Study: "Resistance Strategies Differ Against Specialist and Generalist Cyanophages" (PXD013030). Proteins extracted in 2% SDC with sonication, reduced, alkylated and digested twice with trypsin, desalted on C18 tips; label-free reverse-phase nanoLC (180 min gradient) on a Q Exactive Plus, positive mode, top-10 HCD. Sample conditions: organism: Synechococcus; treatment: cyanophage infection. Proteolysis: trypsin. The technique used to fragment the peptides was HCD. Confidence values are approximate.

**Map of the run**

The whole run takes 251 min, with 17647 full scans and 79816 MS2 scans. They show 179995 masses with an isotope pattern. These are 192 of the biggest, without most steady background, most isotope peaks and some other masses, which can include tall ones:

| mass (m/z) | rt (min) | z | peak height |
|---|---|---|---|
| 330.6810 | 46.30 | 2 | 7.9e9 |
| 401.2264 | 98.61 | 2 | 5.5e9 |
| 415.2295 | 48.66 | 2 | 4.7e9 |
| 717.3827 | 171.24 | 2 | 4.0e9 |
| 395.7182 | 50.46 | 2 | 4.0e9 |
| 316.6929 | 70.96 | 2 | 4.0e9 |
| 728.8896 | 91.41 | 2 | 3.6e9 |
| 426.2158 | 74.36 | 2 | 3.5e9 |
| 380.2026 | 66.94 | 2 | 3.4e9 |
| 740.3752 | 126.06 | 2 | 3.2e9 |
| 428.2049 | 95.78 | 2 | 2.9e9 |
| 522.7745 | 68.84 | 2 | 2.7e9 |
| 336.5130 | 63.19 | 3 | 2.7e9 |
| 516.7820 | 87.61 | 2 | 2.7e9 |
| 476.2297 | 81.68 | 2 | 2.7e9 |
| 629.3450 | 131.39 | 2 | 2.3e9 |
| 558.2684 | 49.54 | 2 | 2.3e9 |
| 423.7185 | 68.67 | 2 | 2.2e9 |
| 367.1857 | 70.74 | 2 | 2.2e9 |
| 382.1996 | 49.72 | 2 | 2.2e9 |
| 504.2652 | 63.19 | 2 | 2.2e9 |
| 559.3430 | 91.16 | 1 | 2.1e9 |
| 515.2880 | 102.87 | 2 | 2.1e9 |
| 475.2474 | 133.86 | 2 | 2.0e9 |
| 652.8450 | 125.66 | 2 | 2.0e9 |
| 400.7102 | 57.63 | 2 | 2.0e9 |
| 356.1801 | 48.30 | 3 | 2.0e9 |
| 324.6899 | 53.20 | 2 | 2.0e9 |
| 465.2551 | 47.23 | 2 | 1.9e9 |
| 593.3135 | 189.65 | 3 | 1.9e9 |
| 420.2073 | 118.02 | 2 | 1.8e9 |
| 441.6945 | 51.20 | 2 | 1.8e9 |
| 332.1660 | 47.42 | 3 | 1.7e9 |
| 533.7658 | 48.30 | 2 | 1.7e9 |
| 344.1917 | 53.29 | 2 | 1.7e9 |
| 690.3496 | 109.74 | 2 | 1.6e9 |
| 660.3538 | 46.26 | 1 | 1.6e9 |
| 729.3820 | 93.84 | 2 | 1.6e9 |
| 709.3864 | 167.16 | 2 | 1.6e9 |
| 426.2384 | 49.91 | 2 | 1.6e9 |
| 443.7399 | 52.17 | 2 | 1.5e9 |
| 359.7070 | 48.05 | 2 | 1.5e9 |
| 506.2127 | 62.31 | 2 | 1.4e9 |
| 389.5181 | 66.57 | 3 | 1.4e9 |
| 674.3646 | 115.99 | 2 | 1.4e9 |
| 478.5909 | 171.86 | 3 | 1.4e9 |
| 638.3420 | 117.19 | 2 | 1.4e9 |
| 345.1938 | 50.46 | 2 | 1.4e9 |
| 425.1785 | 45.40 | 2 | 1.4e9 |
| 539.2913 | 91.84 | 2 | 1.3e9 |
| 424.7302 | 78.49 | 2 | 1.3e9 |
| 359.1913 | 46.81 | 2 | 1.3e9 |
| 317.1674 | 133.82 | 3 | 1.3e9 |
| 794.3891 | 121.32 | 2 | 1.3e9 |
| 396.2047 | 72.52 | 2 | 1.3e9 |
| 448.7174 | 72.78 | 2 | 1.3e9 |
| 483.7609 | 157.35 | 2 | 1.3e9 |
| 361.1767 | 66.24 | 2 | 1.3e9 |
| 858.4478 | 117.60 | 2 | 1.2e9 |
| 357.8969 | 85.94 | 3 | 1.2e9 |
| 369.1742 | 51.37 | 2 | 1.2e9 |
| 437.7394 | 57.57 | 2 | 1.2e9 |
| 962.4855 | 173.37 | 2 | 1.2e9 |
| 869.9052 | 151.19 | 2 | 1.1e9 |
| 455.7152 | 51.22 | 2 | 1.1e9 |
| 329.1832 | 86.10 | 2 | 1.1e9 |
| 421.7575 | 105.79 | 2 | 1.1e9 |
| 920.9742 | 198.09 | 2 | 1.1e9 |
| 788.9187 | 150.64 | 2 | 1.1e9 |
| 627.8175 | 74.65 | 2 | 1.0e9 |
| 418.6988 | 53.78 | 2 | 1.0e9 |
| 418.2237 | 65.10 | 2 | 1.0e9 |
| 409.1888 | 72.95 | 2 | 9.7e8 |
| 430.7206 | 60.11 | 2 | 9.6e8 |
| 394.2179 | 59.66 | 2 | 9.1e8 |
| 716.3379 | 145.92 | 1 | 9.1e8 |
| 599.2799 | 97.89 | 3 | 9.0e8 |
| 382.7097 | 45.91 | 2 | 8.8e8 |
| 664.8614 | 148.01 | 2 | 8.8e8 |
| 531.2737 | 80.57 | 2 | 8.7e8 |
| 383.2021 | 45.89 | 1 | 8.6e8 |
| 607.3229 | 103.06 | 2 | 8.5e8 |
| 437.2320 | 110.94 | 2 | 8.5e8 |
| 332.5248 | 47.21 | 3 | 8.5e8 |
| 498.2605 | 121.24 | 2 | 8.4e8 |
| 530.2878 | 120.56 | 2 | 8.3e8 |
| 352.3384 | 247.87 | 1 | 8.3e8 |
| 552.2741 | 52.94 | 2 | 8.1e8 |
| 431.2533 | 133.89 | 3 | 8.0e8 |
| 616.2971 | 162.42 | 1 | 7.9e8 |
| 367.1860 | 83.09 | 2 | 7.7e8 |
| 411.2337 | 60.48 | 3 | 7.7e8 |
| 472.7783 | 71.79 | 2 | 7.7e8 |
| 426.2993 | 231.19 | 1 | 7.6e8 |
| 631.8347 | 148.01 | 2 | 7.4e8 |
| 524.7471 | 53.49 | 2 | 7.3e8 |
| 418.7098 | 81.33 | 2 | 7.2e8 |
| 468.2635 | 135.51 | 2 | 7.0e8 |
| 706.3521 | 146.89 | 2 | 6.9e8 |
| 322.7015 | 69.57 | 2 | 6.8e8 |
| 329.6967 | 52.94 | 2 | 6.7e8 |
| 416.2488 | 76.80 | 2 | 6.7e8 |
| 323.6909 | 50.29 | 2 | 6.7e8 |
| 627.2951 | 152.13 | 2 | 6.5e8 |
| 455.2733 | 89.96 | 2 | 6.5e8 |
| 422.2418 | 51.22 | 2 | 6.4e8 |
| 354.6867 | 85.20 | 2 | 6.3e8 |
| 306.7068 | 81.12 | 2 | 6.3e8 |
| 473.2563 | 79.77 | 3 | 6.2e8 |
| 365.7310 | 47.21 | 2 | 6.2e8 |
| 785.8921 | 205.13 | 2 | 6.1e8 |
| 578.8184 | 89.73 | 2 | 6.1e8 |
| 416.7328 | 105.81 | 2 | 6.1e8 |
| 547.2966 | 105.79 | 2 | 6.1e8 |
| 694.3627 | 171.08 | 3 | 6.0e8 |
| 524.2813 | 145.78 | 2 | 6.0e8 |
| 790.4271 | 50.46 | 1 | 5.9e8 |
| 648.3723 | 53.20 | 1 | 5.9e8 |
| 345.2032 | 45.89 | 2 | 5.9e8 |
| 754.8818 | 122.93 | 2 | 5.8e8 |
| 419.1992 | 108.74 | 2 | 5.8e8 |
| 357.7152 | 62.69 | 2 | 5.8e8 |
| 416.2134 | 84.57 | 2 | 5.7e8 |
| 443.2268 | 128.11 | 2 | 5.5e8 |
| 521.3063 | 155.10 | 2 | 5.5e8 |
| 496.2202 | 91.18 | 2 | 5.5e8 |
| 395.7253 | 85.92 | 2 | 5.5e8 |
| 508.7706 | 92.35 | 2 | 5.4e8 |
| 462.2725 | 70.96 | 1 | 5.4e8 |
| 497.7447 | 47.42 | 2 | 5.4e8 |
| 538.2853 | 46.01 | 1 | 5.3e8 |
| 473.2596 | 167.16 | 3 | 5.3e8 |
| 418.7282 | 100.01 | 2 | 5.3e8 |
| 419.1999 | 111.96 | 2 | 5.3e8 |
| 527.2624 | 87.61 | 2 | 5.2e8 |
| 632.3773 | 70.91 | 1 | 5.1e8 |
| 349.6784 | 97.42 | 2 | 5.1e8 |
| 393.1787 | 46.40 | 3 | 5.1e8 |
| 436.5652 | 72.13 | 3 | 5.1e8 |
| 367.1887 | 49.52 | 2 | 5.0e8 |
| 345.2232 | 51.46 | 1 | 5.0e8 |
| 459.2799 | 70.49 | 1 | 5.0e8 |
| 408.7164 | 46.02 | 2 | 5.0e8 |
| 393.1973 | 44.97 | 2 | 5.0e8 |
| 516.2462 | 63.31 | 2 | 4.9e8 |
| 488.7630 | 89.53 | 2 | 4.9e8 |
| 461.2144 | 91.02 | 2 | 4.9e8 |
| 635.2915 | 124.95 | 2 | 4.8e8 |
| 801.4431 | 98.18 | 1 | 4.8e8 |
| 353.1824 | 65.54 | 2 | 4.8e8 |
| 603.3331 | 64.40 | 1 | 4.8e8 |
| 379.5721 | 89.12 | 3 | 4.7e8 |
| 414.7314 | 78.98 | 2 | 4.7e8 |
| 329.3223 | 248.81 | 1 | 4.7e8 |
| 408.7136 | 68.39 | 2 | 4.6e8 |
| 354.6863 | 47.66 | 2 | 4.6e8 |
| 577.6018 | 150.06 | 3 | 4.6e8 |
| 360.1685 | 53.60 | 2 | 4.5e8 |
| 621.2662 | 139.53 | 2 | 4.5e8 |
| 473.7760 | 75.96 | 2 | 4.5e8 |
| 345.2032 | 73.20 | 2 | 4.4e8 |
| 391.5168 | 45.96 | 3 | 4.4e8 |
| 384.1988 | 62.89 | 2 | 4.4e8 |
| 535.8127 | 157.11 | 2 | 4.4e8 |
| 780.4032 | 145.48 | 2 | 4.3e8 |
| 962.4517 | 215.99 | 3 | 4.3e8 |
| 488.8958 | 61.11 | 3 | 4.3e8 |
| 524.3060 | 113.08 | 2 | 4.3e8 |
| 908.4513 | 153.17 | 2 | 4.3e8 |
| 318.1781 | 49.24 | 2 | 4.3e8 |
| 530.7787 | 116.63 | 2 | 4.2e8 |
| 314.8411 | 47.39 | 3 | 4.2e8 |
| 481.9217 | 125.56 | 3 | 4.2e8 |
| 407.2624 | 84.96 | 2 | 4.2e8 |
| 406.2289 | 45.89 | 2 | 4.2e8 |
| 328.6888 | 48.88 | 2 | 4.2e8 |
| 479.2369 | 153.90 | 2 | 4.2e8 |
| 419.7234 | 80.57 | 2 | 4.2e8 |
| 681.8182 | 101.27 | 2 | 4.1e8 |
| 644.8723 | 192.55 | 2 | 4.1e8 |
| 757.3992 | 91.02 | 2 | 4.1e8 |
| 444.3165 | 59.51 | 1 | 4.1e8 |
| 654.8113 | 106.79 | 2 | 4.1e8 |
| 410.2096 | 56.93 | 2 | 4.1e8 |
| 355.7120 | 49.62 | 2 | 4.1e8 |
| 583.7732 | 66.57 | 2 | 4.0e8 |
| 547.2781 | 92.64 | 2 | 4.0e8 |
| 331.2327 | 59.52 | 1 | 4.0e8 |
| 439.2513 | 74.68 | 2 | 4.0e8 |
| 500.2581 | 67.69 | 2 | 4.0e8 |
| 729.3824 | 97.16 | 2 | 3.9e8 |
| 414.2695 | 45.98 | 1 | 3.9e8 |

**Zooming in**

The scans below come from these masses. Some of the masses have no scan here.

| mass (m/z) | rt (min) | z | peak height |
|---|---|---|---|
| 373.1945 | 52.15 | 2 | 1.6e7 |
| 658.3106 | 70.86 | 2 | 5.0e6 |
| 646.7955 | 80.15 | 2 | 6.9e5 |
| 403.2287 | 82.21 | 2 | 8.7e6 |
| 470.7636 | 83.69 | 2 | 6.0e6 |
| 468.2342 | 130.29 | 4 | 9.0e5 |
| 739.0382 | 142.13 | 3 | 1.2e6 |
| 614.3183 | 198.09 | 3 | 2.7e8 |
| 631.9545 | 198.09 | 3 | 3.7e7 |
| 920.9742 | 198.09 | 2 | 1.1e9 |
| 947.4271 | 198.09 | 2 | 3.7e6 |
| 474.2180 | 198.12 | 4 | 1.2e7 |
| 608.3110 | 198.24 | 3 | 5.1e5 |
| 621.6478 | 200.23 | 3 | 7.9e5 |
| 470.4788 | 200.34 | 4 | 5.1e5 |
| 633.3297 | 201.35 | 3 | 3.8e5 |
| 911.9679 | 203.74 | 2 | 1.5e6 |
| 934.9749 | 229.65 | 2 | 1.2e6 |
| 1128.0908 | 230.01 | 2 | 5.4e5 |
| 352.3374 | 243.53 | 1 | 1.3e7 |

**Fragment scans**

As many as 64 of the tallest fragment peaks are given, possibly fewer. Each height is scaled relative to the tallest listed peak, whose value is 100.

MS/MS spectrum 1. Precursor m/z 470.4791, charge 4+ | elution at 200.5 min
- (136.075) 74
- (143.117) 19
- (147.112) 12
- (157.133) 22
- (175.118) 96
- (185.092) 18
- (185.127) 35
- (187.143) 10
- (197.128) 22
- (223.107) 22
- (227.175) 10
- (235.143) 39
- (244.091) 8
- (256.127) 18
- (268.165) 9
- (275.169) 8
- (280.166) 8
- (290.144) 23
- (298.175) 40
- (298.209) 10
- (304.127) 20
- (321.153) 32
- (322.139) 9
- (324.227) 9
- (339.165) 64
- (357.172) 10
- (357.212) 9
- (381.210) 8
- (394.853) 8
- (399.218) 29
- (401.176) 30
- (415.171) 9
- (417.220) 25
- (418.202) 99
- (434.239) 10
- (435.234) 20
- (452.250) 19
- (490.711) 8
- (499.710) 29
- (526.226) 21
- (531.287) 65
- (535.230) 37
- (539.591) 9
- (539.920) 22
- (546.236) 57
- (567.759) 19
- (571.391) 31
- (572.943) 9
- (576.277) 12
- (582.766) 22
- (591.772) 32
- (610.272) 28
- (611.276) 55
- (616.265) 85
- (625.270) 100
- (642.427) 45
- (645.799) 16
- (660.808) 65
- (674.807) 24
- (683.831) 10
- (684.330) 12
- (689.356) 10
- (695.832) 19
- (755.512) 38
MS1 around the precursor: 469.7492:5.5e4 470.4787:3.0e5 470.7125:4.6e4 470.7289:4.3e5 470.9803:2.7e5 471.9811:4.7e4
Fragment ions:
m/z 175.118: y1
m/z 290.144: y2
m/z 418.202: y3
m/z 531.287: y4
m/z 499.710: y9^2+
m/z 535.230: y10^2+
m/z 591.772: y11^2+
m/z 683.831: y13^2+
m/z 401.176: y3-NH3
m/z 490.711: y9-H2O^2+
m/z 526.226: y10-H2O^2+
m/z 582.766: y11-H2O^2+
m/z 235.143: a2
m/z 298.209: internal ALL
m/z 304.127: internal SYA-H2O
m/z 322.139: internal SYA
m/z 357.172: internal LQD
m/z 136.075: imm. Y
m/z 684.330: y13^2+ isotope
Match: YVSYALLAGDASVLQDR + a potassium ion in place of a proton (+37.956 Da) (site open) - probable, 90%

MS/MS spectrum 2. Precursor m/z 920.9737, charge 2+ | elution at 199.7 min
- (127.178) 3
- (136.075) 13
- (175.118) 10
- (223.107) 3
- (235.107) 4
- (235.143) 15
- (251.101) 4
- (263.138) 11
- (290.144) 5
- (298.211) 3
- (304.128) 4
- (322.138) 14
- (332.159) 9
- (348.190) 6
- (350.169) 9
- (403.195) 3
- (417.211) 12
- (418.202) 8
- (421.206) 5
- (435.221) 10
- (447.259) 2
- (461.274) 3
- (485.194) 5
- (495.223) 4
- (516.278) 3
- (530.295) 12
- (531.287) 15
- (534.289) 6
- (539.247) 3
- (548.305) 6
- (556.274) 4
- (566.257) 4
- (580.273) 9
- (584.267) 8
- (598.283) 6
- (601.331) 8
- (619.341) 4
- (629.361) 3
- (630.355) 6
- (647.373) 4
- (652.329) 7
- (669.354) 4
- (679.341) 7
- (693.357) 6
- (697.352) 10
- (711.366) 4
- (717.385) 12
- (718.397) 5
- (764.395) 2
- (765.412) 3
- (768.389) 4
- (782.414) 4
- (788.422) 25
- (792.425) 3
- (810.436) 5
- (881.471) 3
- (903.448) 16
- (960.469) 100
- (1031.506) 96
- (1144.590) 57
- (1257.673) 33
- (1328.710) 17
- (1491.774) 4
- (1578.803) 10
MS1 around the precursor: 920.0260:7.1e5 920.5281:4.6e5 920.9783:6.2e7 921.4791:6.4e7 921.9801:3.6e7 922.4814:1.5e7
Compared with scan 1, the neutral mass is about 37.95 Da lighter. The peaks in common include that scan's y1, y2, y3 and y4.
Fragment ions:
m/z 175.118: y1
m/z 290.144: y2
m/z 418.202: y3
m/z 531.287: y4
m/z 630.355: y5
m/z 717.385: y6
m/z 788.422: y7
m/z 903.448: y8
m/z 960.469: y9
m/z 1031.506: y10
m/z 1144.590: y11
m/z 1257.673: y12
m/z 1328.710: y13
m/z 1491.774: y14
m/z 1578.803: y15
m/z 263.138: b2
m/z 350.169: b3
m/z 584.267: b5
m/z 697.352: b6
m/z 810.436: b7
m/z 881.471: b8
m/z 332.159: b3-H2O
m/z 495.223: b4-H2O
m/z 566.257: b5-H2O
m/z 679.341: b6-H2O
m/z 792.425: b7-H2O
m/z 235.143: a2
m/z 556.274: a5
m/z 669.354: a6
m/z 223.107: internal SY-CO
m/z 235.107: internal YA
m/z 251.101: internal SY
m/z 298.211: internal ALL
m/z 304.128: internal SYA-H2O
m/z 322.138: internal SYA
m/z 348.190: internal YAL
m/z 421.206: internal VSYA
m/z 435.221: internal SYAL
m/z 461.274: internal YALL
m/z 136.075: imm. Y
Match: YVSYALLAGDASVLQDR - secure, 99%

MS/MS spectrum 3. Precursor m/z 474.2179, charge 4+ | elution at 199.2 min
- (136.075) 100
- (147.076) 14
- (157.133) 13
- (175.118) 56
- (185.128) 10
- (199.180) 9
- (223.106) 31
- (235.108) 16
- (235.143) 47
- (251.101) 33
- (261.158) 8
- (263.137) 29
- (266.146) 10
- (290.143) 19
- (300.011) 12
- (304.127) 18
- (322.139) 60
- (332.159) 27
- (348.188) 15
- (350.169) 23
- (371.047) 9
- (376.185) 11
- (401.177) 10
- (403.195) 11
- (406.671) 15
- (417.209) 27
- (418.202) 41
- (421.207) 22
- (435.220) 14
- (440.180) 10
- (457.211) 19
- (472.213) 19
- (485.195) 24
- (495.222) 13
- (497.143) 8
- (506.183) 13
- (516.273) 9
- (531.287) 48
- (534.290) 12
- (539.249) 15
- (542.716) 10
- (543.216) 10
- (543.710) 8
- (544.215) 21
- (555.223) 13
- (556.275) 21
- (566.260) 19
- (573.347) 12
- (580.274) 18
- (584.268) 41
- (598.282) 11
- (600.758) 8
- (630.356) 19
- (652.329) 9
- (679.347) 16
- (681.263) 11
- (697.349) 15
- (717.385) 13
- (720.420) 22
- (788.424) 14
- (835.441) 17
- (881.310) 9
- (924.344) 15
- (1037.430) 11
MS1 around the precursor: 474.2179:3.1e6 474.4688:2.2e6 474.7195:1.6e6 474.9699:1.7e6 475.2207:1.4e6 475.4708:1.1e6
Against scan 2, the neutral mass is about 52.91 Da heavier. Recurring here: scan 2's b6, y1, y2, y3, y4, y5, y6 and y7.
Fragment ions:
m/z 175.118: y1
m/z 290.143: y2
m/z 418.202: y3
m/z 531.287: y4
m/z 266.146: y4^2+
m/z 630.356: y5
m/z 717.385: y6
m/z 788.424: y7
m/z 542.716: y10^2+
m/z 263.137: b2
m/z 350.169: b3
m/z 584.268: b5
m/z 697.349: b6
m/z 401.177: y3-NH3
m/z 332.159: b3-H2O
m/z 495.222: b4-H2O
m/z 566.260: b5-H2O
m/z 679.347: b6-H2O
m/z 235.143: a2
m/z 556.275: a5
m/z 157.133: internal AL-CO
m/z 185.128: internal AL
m/z 223.106: internal SY-CO
m/z 235.108: internal YA
m/z 251.101: internal SY
m/z 304.127: internal SYA-H2O
m/z 322.139: internal SYA
m/z 348.188: internal YAL
m/z 421.207: internal VSYA
m/z 435.220: internal SYAL
m/z 136.075: imm. Y
m/z 543.216: y10^2+ isotope
Match: YVSYALLAGDASVLQDR with an iron(III) ion in place of three protons (+52.911 Da) (unlocalised) - probable, 90%

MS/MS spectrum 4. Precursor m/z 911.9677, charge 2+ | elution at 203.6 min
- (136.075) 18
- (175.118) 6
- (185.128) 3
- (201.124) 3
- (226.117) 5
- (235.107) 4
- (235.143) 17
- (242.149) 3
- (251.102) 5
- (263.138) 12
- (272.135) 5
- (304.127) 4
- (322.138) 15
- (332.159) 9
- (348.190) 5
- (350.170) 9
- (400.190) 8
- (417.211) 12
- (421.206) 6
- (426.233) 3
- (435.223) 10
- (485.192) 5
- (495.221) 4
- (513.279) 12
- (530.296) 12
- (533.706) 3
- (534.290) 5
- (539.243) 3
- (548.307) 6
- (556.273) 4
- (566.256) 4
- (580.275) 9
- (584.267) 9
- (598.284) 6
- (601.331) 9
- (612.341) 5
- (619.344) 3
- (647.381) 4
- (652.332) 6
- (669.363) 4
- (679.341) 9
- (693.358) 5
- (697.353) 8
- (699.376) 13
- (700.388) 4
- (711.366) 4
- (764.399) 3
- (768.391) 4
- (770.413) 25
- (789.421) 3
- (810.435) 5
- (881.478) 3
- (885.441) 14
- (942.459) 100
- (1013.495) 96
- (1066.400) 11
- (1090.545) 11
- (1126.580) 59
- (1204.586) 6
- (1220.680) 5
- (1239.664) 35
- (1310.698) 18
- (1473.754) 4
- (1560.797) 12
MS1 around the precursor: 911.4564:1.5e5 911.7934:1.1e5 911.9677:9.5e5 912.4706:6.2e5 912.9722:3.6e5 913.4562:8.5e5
Compared with scan 2, the neutral mass is about 18.01 Da lighter. The peaks in common include that scan's b2, b3, b5, b6, b7, b8 and y1. Shifted by that mass: that scan's y2 to 272.135, y3 to 400.190, y4 to 513.279, y5 to 612.341, y6 to 699.376.
Fragment ions:
m/z 175.118: y1
m/z 272.135: y2
m/z 400.190: y3
m/z 513.279: y4
m/z 612.341: y5
m/z 699.376: y6
m/z 770.413: y7
m/z 885.441: y8
m/z 942.459: y9
m/z 1013.495: y10
m/z 1126.580: y11
m/z 1239.664: y12
m/z 1310.698: y13
m/z 1473.754: y14
m/z 1560.797: y15
m/z 263.138: b2
m/z 350.170: b3
m/z 584.267: b5
m/z 697.353: b6
m/z 810.435: b7
m/z 881.478: b8
m/z 332.159: b3-H2O
m/z 495.221: b4-H2O
m/z 566.256: b5-H2O
m/z 679.341: b6-H2O
m/z 235.143: a2
m/z 556.273: a5
m/z 185.128: internal AL
m/z 235.107: internal YA
m/z 242.149: internal LQ
m/z 251.102: internal SY
m/z 304.127: internal SYA-H2O
m/z 322.138: internal SYA
m/z 348.190: internal YAL
m/z 421.206: internal VSYA
m/z 435.223: internal SYAL
m/z 136.075: imm. Y
Match: YVSYALLAGDASVLQD(-h2o)R - probable, 90%

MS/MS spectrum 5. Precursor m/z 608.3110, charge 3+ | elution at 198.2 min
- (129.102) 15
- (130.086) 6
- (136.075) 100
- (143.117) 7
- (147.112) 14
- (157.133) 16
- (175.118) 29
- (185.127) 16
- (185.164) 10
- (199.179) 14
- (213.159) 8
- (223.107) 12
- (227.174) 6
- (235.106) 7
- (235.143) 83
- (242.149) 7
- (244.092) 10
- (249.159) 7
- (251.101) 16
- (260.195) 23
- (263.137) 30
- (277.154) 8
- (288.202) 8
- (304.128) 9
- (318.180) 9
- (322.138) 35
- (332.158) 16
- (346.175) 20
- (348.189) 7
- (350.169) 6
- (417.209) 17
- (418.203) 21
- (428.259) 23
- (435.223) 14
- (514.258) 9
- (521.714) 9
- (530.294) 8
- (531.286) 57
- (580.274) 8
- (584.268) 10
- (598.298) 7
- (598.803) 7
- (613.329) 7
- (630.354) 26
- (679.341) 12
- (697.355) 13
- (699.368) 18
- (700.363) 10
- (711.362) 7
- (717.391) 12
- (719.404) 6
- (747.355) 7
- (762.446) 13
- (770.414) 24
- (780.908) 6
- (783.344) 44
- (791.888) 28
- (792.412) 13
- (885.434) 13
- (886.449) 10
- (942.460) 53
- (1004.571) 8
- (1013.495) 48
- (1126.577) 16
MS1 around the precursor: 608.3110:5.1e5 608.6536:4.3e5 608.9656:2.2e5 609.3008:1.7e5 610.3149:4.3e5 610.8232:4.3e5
The same neutral mass as scan 4, at another charge, but 5 min earlier. A modification may sit on another residue here, which would move the fragments between the two sites. Shared peaks include scan 4's b6, y1, y6, y7, y8, y9, y10 and y11.
Fragment ions:
m/z 175.118: y1
m/z 418.203: y3
m/z 531.286: y4
m/z 630.354: y5
m/z 699.368: y6
m/z 770.414: y7
m/z 885.434: y8
m/z 942.460: y9
m/z 1013.495: y10
m/z 1126.577: y11
m/z 780.908: y15^2+
m/z 263.137: b2
m/z 350.169: b3
m/z 584.268: b5
m/z 697.355: b6
m/z 514.258: y4-NH3
m/z 613.329: y5-NH3
m/z 332.158: b3-H2O
m/z 679.341: b6-H2O
m/z 235.143: a2
m/z 157.133: internal AL-CO
m/z 185.127: internal AL
m/z 185.164: internal VL-CO
m/z 199.179: internal LL-CO
m/z 213.159: internal VL
m/z 223.107: internal SY-CO
m/z 227.174: internal LL
m/z 235.106: internal YA
m/z 242.149: internal LQ
m/z 244.092: internal QD
m/z 251.101: internal SY
m/z 304.128: internal SYA-H2O
m/z 322.138: internal SYA
m/z 348.189: internal YAL
m/z 435.223: internal SYAL
m/z 136.075: imm. Y
Match: YVSYALLAGDAS(-h2o)VLQDR - favoured, 80%; YVSYALLAGD(-h2o)ASVLQDR - outside chance, 10%
The fragments leave the site open.

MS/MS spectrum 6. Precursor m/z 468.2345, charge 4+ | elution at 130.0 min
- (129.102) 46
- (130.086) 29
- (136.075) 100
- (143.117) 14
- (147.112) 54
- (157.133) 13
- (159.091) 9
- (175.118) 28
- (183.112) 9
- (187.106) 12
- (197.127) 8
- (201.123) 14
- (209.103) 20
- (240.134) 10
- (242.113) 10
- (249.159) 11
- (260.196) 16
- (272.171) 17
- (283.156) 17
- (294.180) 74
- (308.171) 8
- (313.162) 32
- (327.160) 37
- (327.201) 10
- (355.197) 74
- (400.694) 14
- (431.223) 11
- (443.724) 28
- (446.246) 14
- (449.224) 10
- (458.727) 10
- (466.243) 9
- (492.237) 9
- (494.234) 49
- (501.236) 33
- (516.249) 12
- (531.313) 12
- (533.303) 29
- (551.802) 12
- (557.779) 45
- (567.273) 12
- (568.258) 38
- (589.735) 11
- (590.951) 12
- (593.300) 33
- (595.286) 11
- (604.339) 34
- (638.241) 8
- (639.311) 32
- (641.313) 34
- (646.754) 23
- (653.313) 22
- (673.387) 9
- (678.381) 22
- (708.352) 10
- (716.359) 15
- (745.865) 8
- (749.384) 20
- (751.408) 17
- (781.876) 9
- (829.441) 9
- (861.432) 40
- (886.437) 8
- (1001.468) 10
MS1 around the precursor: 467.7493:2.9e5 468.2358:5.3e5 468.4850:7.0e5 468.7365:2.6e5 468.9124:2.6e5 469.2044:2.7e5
Fragment ions:
m/z 147.112: y1
m/z 260.196: y2
m/z 749.384: y6
m/z 886.437: y7
m/z 443.724: y7^2+
m/z 1001.468: y8
m/z 501.236: y8^2+
m/z 557.779: y9^2+
m/z 639.311: y10^2+
m/z 781.876: y13^2+
m/z 567.273: y14^3+
m/z 590.951: y15^3+
m/z 308.171: b3
m/z 494.234: b5
m/z 593.300: b6
m/z 129.102: y1-H2O
m/z 130.086: y1-NH3
m/z 492.237: y8-H2O^2+
m/z 143.117: a2
m/z 136.075: imm. Y
Match: VAHGEVYLDHC(cam)ESLLK - secure, 99%

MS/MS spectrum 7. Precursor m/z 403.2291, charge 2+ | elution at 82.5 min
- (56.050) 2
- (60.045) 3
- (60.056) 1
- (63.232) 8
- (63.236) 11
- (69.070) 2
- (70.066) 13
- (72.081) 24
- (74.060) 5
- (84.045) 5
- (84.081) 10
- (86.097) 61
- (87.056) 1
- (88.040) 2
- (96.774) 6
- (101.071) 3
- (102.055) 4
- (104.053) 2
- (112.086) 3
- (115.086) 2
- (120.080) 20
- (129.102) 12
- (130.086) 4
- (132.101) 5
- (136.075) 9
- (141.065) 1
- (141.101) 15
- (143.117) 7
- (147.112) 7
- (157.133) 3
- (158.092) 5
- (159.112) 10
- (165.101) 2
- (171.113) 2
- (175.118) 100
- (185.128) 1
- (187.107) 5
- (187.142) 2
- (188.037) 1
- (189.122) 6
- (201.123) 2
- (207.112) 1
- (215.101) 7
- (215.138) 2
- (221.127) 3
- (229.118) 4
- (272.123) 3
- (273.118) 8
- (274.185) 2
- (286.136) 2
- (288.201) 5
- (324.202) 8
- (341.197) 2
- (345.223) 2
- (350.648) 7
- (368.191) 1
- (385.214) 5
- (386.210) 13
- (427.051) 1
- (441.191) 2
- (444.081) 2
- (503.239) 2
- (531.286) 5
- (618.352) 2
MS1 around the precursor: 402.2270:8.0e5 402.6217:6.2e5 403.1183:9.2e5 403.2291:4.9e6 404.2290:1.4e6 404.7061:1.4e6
Fragment ions: none made
Match: no confident match

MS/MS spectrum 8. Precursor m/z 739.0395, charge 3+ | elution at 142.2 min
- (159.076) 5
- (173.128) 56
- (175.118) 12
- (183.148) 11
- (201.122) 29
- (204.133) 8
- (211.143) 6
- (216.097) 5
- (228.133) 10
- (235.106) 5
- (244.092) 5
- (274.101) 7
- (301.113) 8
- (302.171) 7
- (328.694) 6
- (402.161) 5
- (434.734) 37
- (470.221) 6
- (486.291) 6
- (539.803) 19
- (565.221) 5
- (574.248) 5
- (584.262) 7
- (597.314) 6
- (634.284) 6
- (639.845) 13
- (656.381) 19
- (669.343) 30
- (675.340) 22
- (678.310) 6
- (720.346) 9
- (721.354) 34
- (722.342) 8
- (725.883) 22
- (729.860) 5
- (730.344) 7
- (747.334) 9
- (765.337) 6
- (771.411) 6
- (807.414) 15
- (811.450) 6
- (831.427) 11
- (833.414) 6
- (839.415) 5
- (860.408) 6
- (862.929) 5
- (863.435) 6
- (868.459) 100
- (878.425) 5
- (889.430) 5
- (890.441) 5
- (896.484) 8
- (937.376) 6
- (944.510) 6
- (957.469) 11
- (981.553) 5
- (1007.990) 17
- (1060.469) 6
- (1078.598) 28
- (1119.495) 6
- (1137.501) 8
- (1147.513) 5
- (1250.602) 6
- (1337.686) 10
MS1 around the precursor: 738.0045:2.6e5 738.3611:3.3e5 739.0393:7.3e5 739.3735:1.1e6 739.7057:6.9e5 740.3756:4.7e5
Fragment ions: none made
Match: none found

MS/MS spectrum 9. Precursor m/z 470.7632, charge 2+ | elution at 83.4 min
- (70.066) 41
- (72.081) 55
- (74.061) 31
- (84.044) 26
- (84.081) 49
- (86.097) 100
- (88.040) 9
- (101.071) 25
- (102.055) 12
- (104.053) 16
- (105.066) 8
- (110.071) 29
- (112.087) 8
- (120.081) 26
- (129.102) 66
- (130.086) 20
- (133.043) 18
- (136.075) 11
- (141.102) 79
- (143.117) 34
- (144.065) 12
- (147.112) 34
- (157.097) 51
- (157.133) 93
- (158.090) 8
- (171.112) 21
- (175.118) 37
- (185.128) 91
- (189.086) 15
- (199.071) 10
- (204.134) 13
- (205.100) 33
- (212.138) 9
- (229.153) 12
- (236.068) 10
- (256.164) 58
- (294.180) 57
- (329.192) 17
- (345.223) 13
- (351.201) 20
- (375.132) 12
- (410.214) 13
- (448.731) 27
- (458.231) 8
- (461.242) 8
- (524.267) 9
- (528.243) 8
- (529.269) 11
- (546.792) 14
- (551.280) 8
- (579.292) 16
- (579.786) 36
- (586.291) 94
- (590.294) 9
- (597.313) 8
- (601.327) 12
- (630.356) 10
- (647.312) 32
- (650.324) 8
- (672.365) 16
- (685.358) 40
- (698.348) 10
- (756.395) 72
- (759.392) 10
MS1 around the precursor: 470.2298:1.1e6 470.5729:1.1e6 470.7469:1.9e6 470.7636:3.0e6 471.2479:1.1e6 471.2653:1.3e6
Fragment ions:
m/z 175.118: y1
m/z 329.192: y3
m/z 458.231: y4
m/z 529.269: y5
m/z 586.291: y6
m/z 685.358: y7
m/z 756.395: y8
m/z 185.128: b2
m/z 256.164: b3
m/z 158.090: y1-NH3
m/z 157.133: a2
m/z 129.102: internal VG-CO
m/z 143.117: internal AV-CO
m/z 157.097: internal VG
m/z 171.112: internal AV
m/z 70.066: imm. P
m/z 72.081: imm. V
m/z 84.044: imm. E-H2O
m/z 86.097: imm. L/I
m/z 102.055: imm. E
m/z 112.087: imm. R-NH3
Match: ALAVGAEGPR - secure, 99%

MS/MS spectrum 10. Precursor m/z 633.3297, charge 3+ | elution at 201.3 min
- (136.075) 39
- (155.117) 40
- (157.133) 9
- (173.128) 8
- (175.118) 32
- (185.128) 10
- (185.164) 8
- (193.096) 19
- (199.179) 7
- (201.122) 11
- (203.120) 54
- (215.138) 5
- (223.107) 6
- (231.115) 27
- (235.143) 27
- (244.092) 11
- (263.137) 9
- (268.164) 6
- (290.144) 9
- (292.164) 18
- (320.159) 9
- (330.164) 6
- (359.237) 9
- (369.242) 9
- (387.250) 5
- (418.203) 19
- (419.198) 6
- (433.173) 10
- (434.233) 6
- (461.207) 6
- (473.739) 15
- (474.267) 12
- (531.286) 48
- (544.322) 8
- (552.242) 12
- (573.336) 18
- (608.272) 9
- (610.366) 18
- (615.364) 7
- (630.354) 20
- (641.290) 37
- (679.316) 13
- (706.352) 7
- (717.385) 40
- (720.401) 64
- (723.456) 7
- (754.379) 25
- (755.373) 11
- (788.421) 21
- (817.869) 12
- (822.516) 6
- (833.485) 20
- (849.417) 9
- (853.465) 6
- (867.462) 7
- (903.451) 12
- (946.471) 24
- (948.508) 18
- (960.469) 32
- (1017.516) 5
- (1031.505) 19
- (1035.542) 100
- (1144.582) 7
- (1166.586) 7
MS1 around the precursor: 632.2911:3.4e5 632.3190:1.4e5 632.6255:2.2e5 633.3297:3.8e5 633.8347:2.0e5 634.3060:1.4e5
Relative to scan 2, the neutral mass is about 57.03 Da heavier. Shared peaks include that scan's y4, y5, y6, y7, y8, y9, y10 and y11. Moved by the same mass: scan 2's b5 to 641.290, b6 to 754.379, b7 to 867.462.
Fragment ions:
m/z 175.118: y1
m/z 290.144: y2
m/z 418.203: y3
m/z 531.286: y4
m/z 630.354: y5
m/z 717.385: y6
m/z 788.421: y7
m/z 903.451: y8
m/z 960.469: y9
m/z 1031.505: y10
m/z 1144.582: y11
m/z 320.159: b2
m/z 641.290: b5
m/z 754.379: b6
m/z 867.462: b7
m/z 552.242: b4-H2O
m/z 193.096: a1
m/z 292.164: a2
m/z 244.092: internal AGD
m/z 136.075: imm. Y
Match: (cam)-YVSYALLAGDASVLQDR - favoured, 70%

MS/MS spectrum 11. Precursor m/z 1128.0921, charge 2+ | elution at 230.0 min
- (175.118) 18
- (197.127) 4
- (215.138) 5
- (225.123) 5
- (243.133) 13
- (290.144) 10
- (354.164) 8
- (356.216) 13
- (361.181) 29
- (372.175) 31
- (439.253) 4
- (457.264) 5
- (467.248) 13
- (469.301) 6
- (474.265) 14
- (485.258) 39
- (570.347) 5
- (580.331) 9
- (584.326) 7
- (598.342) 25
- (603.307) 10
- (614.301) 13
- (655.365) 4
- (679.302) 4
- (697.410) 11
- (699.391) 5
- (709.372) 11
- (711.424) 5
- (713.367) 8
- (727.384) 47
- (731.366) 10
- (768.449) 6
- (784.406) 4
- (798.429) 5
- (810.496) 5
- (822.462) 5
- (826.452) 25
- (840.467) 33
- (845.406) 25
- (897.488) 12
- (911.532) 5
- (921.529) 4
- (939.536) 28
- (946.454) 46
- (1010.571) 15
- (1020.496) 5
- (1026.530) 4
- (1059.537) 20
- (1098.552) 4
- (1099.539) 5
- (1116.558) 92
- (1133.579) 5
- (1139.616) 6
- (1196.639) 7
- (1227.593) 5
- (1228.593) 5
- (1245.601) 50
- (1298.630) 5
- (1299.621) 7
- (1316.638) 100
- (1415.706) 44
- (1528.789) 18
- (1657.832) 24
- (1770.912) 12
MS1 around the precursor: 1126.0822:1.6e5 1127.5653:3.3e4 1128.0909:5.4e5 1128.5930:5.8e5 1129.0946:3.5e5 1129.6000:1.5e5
Fragment ions:
m/z 175.118: y1
m/z 290.144: y2
m/z 361.181: y3
m/z 474.265: y4
m/z 603.307: y5
m/z 731.366: y6
m/z 845.406: y7
m/z 946.454: y8
m/z 1059.537: y9
m/z 1116.558: y10
m/z 1245.601: y11
m/z 1316.638: y12
m/z 1415.706: y13
m/z 1528.789: y14
m/z 1657.832: y15
m/z 1770.912: y16
m/z 243.133: b2
m/z 372.175: b3
m/z 485.258: b4
m/z 598.342: b5
m/z 727.384: b6
m/z 840.467: b7
m/z 939.536: b8
m/z 1010.571: b9
m/z 1139.616: b10
m/z 1196.639: b11
m/z 1098.552: y10-H2O
m/z 1099.539: y10-NH3
m/z 1227.593: y11-H2O
m/z 614.301: y11-H2O^2+
m/z 1298.630: y12-H2O
m/z 1299.621: y12-NH3
m/z 225.123: b2-H2O
m/z 354.164: b3-H2O
m/z 467.248: b4-H2O
m/z 580.331: b5-H2O
m/z 709.372: b6-H2O
m/z 822.462: b7-H2O
m/z 921.529: b8-H2O
m/z 215.138: a2
m/z 457.264: a4
m/z 570.347: a5
m/z 699.391: a6
m/z 356.216: internal IEI
m/z 469.301: internal IEII
m/z 1228.593: y11-H2O isotope
Match: EIEIIELVAEGLTNQEIADR - secure, 99%

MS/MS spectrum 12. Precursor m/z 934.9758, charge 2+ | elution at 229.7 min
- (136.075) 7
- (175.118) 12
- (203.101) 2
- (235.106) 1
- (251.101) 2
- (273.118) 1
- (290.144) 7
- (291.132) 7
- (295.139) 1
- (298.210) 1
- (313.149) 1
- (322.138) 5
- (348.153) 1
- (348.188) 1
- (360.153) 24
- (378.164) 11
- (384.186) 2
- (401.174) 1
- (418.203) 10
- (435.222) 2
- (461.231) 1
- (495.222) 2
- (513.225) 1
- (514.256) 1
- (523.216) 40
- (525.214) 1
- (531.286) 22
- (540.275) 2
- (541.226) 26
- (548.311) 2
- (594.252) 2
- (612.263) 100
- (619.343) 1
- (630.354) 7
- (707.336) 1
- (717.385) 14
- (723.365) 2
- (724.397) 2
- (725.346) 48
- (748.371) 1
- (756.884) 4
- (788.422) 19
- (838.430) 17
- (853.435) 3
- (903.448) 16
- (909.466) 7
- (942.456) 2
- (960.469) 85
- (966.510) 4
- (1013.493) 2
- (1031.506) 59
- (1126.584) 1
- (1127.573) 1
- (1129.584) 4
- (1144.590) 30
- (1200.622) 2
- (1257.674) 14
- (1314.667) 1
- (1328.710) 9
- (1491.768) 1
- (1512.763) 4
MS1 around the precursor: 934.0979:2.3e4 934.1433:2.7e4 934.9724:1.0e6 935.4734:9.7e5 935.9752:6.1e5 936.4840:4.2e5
Against scan 2, the neutral mass is about 28.00 Da heavier. Recurring here: that scan's y7, y8, y9, y10, y11, y12, y13 and y14. Moved by the same mass: scan 2's b3 to 378.164, b5 to 612.263, b6 to 725.346, b7 to 838.430, b8 to 909.466.
Fragment ions:
m/z 175.118: y1
m/z 290.144: y2
m/z 418.203: y3
m/z 531.286: y4
m/z 630.354: y5
m/z 717.385: y6
m/z 788.422: y7
m/z 903.448: y8
m/z 960.469: y9
m/z 1031.506: y10
m/z 1144.590: y11
m/z 1257.674: y12
m/z 1328.710: y13
m/z 1491.768: y14
m/z 291.132: b2
m/z 378.164: b3
m/z 541.226: b4
m/z 612.263: b5
m/z 725.346: b6
m/z 838.430: b7
m/z 909.466: b8
m/z 401.174: y3-NH3
m/z 514.256: y4-NH3
m/z 942.456: y9-H2O
m/z 1013.493: y10-H2O
m/z 1126.584: y11-H2O
m/z 1127.573: y11-NH3
m/z 360.153: b3-H2O
m/z 523.216: b4-H2O
m/z 594.252: b5-H2O
m/z 707.336: b6-H2O
m/z 235.106: internal YA
m/z 251.101: internal SY
m/z 298.210: internal ALL
m/z 322.138: internal SYA
m/z 348.188: internal YAL
m/z 435.222: internal SYAL
m/z 136.075: imm. Y
Match: (fo)-YVSYALLAGDASVLQDR - probable, 90%

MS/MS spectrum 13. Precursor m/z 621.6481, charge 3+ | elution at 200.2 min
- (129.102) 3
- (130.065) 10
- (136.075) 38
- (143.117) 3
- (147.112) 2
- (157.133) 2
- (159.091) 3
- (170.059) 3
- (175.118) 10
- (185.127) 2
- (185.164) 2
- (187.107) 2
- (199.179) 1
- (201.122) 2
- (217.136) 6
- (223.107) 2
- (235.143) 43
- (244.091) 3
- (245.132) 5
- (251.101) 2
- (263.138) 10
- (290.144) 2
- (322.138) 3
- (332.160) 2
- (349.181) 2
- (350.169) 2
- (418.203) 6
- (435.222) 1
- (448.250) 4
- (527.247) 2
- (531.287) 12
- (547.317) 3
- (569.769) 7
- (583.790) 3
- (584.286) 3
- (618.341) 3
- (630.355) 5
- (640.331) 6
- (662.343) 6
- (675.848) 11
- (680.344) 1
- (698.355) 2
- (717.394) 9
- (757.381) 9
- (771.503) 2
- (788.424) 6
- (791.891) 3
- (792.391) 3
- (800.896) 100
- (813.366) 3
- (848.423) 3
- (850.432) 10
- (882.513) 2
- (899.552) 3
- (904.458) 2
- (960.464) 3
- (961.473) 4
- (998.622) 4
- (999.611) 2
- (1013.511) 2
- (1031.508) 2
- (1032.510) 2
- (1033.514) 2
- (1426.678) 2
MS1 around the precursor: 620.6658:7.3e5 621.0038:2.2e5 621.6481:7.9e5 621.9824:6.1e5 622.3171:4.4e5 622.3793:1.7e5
Compared with scan 2, this peptide measures about 21.99 Da heavier. Shared peaks include that scan's b2, b3, y1, y2, y3, y4, y5 and y7.
Fragment ions:
m/z 175.118: y1
m/z 290.144: y2
m/z 418.203: y3
m/z 531.287: y4
m/z 630.355: y5
m/z 788.424: y7
m/z 527.247: y10^2+
m/z 583.790: y11^2+
m/z 640.331: y12^2+
m/z 675.848: y13^2+
m/z 757.381: y14^2+
m/z 800.896: y15^2+
m/z 850.432: y16^2+
m/z 263.138: b2
m/z 350.169: b3
m/z 791.891: y15-H2O^2+
m/z 792.391: y15-NH3^2+
m/z 332.160: b3-H2O
m/z 235.143: a2
m/z 157.133: internal AL-CO
m/z 185.127: internal AL
m/z 187.107: internal VS
m/z 223.107: internal SY-CO
m/z 244.091: internal QD
m/z 251.101: internal SY
m/z 322.138: internal SYA
m/z 435.222: internal SYAL
m/z 136.075: imm. Y
Match: YVSYALLAGDASVLQDR and a sodium ion in place of a proton (+21.982 Da), position not fixed by the fragments - probable, 90%

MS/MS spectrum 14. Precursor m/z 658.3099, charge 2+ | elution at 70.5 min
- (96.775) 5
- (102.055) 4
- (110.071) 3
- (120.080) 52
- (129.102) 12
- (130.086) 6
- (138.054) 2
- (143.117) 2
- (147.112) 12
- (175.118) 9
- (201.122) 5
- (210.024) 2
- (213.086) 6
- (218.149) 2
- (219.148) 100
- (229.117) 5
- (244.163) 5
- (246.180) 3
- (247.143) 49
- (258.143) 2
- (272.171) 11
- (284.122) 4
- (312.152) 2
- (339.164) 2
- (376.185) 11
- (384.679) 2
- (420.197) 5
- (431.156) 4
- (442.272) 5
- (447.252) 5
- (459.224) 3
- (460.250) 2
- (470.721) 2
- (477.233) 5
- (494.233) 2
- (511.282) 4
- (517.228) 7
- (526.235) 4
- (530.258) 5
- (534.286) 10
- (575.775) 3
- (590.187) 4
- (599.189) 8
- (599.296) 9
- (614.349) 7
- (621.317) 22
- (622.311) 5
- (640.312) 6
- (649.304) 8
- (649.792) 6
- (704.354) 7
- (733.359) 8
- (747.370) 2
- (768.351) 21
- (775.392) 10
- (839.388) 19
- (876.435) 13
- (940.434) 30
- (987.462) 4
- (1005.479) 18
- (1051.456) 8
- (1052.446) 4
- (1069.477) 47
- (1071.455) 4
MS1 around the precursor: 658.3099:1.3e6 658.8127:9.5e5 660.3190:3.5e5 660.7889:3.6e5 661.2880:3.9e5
Fragment ions:
m/z 147.112: y1
m/z 246.180: y2
m/z 447.252: y5
m/z 534.286: y6
m/z 621.317: y7
m/z 768.351: y8
m/z 384.679: y8^2+
m/z 839.388: y9
m/z 420.197: y9^2+
m/z 940.434: y10
m/z 470.721: y10^2+
m/z 1069.477: y11
m/z 247.143: b2
m/z 376.185: b3
m/z 477.233: b4
m/z 129.102: y1-H2O
m/z 130.086: y1-NH3
m/z 704.354: y8-CH4SO
m/z 775.392: y9-CH4SO
m/z 876.435: y10-CH4SO
m/z 1005.479: y11-CH4SO
m/z 526.235: y11-H2O^2+
m/z 575.775: y12-H2O^2+
m/z 459.224: b4-H2O
m/z 530.258: b5-H2O
m/z 219.148: a2
m/z 649.304: parent-H2O^2+
m/z 649.792: parent-NH3^2+
m/z 201.122: internal VE-CO
m/z 229.117: internal VE
m/z 102.055: imm. E
m/z 120.080: imm. F
Match: FVETAM(ox)SSGGSVK - secure, 99%

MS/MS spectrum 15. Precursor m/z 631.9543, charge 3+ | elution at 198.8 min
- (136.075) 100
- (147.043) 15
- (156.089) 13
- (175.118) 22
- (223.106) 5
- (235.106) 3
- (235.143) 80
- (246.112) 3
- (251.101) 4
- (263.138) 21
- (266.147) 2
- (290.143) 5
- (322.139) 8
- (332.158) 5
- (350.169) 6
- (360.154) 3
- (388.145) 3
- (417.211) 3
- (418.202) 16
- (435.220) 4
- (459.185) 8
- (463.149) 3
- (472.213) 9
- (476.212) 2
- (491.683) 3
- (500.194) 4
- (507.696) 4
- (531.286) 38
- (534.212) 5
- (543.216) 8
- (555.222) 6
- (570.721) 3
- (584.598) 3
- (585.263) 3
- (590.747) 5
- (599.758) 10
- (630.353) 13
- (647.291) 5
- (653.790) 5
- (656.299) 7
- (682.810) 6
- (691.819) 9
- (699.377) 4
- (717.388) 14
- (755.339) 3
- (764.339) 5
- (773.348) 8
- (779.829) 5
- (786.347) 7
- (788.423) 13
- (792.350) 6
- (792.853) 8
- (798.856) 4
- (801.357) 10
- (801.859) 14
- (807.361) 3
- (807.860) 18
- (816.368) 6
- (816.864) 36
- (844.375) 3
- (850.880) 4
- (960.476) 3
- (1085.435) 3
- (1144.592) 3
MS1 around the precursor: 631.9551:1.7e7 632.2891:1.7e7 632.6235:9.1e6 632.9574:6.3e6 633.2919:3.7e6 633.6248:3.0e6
The same neutral mass and time as scan 3, whose b3, y2, y3, y4, y4^2+, y5, y6 and y7 are here too. So it is probably the same peptide, although on its own this scan gives no match.
Fragment ions: none made
Match: unknown

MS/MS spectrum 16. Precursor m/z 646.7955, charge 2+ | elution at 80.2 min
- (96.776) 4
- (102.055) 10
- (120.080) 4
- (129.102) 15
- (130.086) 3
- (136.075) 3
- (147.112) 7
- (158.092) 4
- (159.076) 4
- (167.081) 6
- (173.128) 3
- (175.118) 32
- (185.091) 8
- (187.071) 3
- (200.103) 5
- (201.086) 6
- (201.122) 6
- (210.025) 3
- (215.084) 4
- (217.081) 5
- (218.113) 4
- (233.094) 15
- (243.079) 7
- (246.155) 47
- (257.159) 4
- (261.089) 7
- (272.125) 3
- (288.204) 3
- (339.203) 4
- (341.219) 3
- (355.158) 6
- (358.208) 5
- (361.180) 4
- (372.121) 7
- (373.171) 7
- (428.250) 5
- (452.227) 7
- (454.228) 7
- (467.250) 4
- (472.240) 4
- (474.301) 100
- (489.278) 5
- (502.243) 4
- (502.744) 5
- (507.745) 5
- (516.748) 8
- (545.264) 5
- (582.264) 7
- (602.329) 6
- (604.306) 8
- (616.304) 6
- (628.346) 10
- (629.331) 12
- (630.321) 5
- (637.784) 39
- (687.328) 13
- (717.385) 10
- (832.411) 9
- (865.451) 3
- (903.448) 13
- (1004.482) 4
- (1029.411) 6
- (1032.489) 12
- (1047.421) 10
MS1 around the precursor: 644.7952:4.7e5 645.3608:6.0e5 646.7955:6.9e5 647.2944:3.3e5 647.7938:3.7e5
Fragment ions:
m/z 175.118: y1
m/z 246.155: y2
m/z 361.180: y3
m/z 489.278: y4
m/z 604.306: y5
m/z 717.385: y6
m/z 832.411: y7
m/z 903.448: y8
m/z 452.227: y8^2+
m/z 1032.489: y9
m/z 516.748: y9^2+
m/z 582.264: y10^2+
m/z 261.089: b2
m/z 1047.421: b9
m/z 158.092: y1-NH3
m/z 507.745: y9-H2O^2+
m/z 243.079: b2-H2O
m/z 372.121: b3-H2O
m/z 1029.411: b9-H2O
m/z 102.055: a1
m/z 233.094: a2
m/z 637.784: parent-H2O^2+
m/z 159.076: internal AD-CO
m/z 187.071: internal AD
m/z 201.086: internal EA
m/z 472.240: internal DLDK
Match: EMEADLDKDAR - secure, 99%

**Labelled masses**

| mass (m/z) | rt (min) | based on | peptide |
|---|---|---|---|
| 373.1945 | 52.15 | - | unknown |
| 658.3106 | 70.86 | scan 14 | FVETAM(ox)SSGGSVK |
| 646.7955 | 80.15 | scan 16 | EMEADLDKDAR |
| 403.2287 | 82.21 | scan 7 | unknown |
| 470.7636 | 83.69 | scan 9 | ALAVGAEGPR |
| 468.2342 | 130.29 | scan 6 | VAHGEVYLDHC(cam)ESLLK |
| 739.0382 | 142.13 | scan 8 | unknown |
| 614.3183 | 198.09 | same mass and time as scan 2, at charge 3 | YVSYALLAGDASVLQDR |
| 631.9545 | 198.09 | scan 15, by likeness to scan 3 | YVSYALLAGDASVLQDR plus an iron(III) ion in place of three protons (+52.911 Da), site not determined |
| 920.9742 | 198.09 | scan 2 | YVSYALLAGDASVLQDR |
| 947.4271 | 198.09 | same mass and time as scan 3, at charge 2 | YVSYALLAGDASVLQDR with an iron(III) ion in place of three protons (+52.911 Da); the site is not settled |
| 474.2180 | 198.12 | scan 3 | YVSYALLAGDASVLQDR + an iron(III) ion in place of three protons (+52.911 Da) (site open) |
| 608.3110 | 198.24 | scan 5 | YVSYALLAGDAS(-h2o)VLQDR (site uncertain) |
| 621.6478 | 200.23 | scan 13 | YVSYALLAGDASVLQDR + a sodium ion in place of a proton (+21.982 Da) (site open) |
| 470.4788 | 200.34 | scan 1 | YVSYALLAGDASVLQDR with a potassium ion in place of a proton (+37.956 Da) (unlocalised) |
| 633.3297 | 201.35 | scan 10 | (cam)-YVSYALLAGDASVLQDR (uncertain) |
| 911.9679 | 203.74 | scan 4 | YVSYALLAGDASVLQD(-h2o)R |
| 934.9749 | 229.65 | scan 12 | (fo)-YVSYALLAGDASVLQDR |
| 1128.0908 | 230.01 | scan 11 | EIEIIELVAEGLTNQEIADR |
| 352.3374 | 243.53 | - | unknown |